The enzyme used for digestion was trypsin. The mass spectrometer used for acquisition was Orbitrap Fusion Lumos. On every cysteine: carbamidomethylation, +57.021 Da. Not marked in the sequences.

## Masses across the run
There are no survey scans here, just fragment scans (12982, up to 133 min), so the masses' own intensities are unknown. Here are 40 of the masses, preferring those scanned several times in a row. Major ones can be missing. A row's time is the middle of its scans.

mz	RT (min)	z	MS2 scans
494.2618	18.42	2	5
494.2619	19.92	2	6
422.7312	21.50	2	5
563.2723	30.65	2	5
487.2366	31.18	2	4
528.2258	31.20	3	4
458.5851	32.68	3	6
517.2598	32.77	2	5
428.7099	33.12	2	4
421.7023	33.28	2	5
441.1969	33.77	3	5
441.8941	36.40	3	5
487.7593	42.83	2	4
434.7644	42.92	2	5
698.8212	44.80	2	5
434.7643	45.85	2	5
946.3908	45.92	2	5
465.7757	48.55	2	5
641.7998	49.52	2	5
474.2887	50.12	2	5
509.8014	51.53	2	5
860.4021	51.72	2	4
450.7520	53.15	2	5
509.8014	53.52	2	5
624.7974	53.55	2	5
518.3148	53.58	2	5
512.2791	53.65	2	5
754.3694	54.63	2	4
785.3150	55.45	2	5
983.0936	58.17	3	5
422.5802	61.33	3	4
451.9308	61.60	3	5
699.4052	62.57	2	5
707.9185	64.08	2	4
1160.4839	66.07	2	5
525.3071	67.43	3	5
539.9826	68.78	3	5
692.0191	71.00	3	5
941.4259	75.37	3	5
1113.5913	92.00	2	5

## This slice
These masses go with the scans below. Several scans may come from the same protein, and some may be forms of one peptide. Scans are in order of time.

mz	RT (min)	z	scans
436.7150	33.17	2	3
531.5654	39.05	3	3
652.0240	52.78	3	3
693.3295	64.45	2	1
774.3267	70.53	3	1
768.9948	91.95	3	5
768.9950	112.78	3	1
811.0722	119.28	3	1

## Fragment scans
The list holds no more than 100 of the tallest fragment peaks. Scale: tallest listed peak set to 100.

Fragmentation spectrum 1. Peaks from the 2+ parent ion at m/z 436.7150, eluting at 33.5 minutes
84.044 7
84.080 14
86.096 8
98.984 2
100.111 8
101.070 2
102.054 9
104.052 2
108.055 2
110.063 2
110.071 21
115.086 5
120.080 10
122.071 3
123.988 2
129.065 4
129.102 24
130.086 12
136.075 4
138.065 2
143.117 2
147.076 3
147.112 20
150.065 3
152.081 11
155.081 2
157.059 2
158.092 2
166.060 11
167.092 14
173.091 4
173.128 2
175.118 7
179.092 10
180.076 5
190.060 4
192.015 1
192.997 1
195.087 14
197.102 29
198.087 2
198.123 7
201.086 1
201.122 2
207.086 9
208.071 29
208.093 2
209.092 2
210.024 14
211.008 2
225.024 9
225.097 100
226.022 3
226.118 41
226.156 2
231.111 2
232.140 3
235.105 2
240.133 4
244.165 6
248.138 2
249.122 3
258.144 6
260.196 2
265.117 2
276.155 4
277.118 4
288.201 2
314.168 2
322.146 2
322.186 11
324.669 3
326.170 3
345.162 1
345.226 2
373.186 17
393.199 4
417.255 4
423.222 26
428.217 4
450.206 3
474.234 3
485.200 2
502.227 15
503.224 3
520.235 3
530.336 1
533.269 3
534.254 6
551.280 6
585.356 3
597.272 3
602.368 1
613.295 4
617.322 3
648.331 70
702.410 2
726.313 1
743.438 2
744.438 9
Interpreted peaks:
147.112,y1 +K
551.280,y4 +EFQ
648.331,y5 +P
324.669,y5 2+
393.199,y6 2+ +H
225.097,b2 +SH
322.146,b3 +P
726.313,b6 +EFQ
129.102,y1-H2O
130.086,y1-NH3
258.144,y2-NH3
533.269,y4-H2O
534.254,y4-NH3
207.086,b2-H2O
197.102,a2
502.227,PEFQ internal
84.044,immonium E-H2O
84.080,immonium K-NH3
101.070,immonium Q
102.054,immonium E
110.071,immonium H
120.080,immonium F
Peptide call: SHPEFQK
How sure: fair

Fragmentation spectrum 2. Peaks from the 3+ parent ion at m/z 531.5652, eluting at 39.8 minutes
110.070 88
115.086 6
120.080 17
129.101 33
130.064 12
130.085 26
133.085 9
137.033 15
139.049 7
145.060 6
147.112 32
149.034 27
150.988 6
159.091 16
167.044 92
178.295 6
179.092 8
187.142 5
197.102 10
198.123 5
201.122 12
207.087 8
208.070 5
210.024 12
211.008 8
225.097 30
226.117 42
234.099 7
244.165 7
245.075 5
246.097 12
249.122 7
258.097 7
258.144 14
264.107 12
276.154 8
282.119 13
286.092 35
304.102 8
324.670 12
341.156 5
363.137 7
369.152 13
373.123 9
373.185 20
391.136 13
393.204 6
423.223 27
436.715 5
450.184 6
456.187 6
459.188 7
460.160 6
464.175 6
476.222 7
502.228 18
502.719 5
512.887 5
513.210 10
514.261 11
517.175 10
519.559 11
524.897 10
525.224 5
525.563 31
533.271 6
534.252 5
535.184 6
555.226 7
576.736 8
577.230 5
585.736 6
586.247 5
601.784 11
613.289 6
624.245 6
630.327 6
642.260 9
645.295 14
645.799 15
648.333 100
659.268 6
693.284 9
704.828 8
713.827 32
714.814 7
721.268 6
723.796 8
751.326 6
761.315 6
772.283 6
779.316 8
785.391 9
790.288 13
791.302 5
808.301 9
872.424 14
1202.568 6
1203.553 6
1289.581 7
Interpreted peaks:
147.112,y1 +K
276.154,y2 +Q(+0.98)
423.223,y3 +F
785.391,y6 +SFQ
872.424,y7 +S
436.715,y7 2+
721.268,b6
808.301,b7 +S
585.736,b10 2+ +SFQ
659.268,b11 2+ +F
723.796,b12 2+ +Q(+0.98)
129.101,y1-H2O
130.085,y1-NH3
258.144,y2-H2O
533.271,y4-H2O
534.252,y4-NH3
226.117,b2-H2O
791.302,b7-NH3
576.736,b10-H2O 2+
577.230,b10-NH3 2+
693.284,a6
525.563,p-H2O 3+
120.080,immonium F
Peptide call: KDESM(+15.99)NSSFQFQ(+0.98)K
How sure: tentative

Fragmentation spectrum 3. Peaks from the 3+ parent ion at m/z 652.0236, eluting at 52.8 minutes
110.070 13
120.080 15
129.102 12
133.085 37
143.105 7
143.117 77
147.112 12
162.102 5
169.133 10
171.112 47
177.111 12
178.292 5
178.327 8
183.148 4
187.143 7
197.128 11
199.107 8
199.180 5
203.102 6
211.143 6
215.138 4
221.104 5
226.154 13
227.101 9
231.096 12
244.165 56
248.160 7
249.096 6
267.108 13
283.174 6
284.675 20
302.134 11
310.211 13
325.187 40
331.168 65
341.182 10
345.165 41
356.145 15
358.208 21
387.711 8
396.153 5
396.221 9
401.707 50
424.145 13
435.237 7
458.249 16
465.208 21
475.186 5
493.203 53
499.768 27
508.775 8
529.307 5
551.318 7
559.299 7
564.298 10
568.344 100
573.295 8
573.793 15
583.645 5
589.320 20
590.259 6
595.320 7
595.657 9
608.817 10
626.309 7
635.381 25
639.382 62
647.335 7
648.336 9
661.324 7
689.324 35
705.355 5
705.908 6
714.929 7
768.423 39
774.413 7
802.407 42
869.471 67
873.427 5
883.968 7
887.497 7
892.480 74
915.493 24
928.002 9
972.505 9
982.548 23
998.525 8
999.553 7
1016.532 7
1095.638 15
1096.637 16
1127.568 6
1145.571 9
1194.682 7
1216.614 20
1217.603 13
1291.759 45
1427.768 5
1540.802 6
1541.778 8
Interpreted peaks:
147.112,y1 +K
244.165,y2 +P
358.208,y3 +N
568.344,y5 +PL
284.675,y5 2+
639.382,y6 +A
768.423,y7 +E
869.471,y8 +T
435.237,y8 2+
982.548,y9 +L
1095.638,y10 +L
1291.759,y12 +PV
892.480,y16 2+
595.320,y16 3+
928.002,y17 2+ +A
171.112,b2 +VA
972.505,b9
129.102,y1-H2O
226.154,y2-H2O
341.182,y3-NH3
551.318,y5-NH3
705.908,y13-H2O 2+
883.968,y16-NH3 2+
143.117,a2
169.133,PV-CO internal
183.148,PL-CO internal
187.143,LT-CO internal
197.128,PV internal
199.107,PE-CO internal
203.102,TE-CO internal
211.143,PL internal
215.138,LT internal
227.101,PE internal
231.096,TE internal
249.096,EH-H2O internal
267.108,EH internal
302.134,TEA internal
310.211,PVL internal
325.187,PLN internal
356.145,PEE internal
396.153,EEH internal
396.221,APLN internal
493.203,PEEH internal
590.259,PEEHP internal
689.324,PEEHPV internal
110.070,immonium H
595.657,y16 3+ isotope
1096.637,y10 isotope
Peptide call: VAPEEHPVLLTEAPLNPK
How sure: firm

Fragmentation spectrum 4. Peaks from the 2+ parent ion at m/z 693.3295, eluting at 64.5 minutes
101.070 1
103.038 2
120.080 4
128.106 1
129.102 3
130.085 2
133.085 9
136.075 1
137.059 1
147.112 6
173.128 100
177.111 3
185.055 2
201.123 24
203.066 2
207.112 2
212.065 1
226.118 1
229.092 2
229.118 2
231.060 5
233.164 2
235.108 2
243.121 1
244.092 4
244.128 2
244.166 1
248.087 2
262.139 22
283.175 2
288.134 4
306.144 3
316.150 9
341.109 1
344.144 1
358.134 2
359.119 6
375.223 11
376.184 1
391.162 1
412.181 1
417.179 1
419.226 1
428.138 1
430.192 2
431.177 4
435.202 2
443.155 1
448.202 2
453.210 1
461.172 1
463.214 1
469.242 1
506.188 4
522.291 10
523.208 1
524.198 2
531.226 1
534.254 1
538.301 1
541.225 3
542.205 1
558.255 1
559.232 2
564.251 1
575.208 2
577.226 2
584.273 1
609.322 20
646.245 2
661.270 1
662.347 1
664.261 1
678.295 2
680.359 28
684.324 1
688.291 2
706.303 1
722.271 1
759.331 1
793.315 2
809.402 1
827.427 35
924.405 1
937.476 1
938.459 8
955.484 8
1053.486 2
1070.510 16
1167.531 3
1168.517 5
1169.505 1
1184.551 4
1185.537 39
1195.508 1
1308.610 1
Interpreted peaks:
147.112,y1 +K
262.139,y2 +D
609.322,y5 +FLS
680.359,y6 +A
584.273,y10 2+
706.303,b6
924.405,b8 +AF
129.102,y1-H2O
130.085,y1-NH3
244.128,y2-H2O
662.347,y6-H2O
688.291,b6-H2O
759.331,b7-H2O
684.324,p-H2O 2+
101.070,immonium Q
120.080,immonium F
Peptide call: AFQE(+14.02)ESAFLSDK
How sure: tentative
Other candidates: AFQEE(+14.02)SAFLSDK - tentative
Too few site-determining ions to place the modification firmly.

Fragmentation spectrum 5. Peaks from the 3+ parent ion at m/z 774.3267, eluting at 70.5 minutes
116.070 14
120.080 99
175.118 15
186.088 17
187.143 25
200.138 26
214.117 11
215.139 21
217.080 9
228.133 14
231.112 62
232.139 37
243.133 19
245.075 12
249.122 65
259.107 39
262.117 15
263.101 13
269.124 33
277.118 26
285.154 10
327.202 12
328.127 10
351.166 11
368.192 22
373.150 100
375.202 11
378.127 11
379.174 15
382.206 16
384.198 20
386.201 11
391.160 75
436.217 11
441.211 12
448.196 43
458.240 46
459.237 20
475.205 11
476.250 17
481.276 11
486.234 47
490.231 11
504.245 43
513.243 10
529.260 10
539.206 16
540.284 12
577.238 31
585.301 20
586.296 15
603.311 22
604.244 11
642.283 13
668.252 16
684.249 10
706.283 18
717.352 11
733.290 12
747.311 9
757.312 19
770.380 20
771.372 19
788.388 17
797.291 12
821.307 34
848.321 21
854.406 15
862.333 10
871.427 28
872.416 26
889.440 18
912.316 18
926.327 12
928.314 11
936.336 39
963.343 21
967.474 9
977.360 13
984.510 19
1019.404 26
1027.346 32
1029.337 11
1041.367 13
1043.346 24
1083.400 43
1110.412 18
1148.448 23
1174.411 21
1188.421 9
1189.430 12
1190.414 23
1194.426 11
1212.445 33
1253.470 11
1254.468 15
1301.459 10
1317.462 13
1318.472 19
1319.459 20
Interpreted peaks:
175.118,y1 +R
642.283,y6-H2O
1189.430,b11-H2O
1190.414,b11-NH3
1318.472,b13-NH3
Peptide call: DDDDINDVASM(+15.99)AGVNLSEES(-18.01)AR
How sure: speculative
Other candidates: DDDDINDVASM(+15.99)AGVNLS(-18.01)EESAR - speculative; DDDDINDVASM(+15.99)AGVNLSE(-18.01)ESAR - speculative; DDDDINDVASM(+15.99)AGVNLSEE(-18.01)SAR - speculative
Too few site-determining ions to place the modification firmly.

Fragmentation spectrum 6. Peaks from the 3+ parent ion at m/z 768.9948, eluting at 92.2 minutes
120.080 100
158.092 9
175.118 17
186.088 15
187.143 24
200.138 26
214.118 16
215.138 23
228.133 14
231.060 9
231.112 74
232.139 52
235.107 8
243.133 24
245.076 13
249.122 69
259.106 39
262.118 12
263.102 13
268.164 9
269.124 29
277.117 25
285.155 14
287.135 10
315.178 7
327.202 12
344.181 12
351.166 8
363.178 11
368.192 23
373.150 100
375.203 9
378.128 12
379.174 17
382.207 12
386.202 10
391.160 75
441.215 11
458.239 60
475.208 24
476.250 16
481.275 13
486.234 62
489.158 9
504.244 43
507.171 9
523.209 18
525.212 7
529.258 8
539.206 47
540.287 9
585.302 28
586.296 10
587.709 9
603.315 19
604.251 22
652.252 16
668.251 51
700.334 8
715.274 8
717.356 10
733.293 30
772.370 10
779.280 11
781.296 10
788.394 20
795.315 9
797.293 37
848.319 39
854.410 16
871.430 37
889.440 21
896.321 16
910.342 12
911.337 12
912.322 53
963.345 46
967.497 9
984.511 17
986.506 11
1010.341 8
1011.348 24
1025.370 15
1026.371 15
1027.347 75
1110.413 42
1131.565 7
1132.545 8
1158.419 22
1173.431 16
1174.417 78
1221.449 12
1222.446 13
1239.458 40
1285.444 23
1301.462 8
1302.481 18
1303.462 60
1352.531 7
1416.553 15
Interpreted peaks: none made
Peptide call: unassigned

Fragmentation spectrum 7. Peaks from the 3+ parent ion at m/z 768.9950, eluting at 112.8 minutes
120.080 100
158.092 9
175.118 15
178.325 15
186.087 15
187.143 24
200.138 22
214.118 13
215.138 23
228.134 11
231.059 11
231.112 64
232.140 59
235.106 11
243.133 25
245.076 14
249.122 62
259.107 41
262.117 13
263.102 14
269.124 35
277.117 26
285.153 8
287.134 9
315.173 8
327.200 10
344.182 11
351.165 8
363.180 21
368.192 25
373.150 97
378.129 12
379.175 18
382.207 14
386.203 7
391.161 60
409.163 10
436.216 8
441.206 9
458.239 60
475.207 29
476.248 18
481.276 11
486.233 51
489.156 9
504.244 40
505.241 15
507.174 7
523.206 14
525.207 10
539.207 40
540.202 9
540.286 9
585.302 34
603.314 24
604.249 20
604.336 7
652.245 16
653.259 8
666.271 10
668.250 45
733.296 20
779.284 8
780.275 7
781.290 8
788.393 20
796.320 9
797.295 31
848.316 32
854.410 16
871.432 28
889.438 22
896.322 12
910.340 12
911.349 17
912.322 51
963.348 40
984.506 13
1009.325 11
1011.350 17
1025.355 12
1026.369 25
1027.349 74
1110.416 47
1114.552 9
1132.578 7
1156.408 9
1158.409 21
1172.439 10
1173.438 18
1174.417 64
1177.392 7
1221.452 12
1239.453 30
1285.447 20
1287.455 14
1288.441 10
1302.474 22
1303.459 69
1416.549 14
Interpreted peaks: none made
Peptide call: unassigned

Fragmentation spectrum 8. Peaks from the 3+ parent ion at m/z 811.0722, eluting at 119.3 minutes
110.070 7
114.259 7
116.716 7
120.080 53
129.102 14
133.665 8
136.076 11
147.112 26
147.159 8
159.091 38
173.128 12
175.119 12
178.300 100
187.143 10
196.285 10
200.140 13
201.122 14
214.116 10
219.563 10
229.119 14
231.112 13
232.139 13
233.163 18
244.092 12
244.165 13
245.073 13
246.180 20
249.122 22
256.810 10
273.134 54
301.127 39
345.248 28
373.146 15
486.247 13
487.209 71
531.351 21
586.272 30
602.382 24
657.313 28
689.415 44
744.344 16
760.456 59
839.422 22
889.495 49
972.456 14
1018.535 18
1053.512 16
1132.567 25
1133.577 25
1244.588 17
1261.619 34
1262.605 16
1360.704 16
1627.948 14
Interpreted peaks:
147.112,y1 +K
246.180,y2 +V
345.248,y3 +V
173.128,y3 2+
531.351,y5 +SV
602.382,y6 +A
689.415,y7 +S
760.456,y8 +A
889.495,y9 +E
1018.535,y10 +E
1132.567,y11 +N
1261.619,y12 +E
1360.704,y13 +V
301.127,b2 +NW
487.209,b3 +W
586.272,b4 +V
657.313,b5 +A
744.344,b6 +S
972.456,b8 +ID
129.102,y1-H2O
1244.588,y12-NH3
839.422,b7-H2O
1053.512,b9-H2O
273.134,a2
201.122,SI internal
229.119,ID internal
244.092,EN internal
159.091,immonium W
1133.577,y11 isotope
Peptide call: NWWVASIDVVENEEASASVVVK
How sure: firm

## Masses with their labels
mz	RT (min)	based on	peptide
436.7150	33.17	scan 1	SHPEFQK (uncertain)
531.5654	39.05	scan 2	KDESM(+15.99)NSSFQFQ(+0.98)K (only a guess)
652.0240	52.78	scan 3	VAPEEHPVLLTEAPLNPK
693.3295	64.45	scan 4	AFQE(+14.02)ESAFLSDK (site uncertain)
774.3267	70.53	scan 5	DDDDINDVASM(+15.99)AGVNLSEES(-18.01)AR (only a guess)
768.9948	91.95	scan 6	not assigned
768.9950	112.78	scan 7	not assigned
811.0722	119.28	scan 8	NWWVASIDVVENEEASASVVVK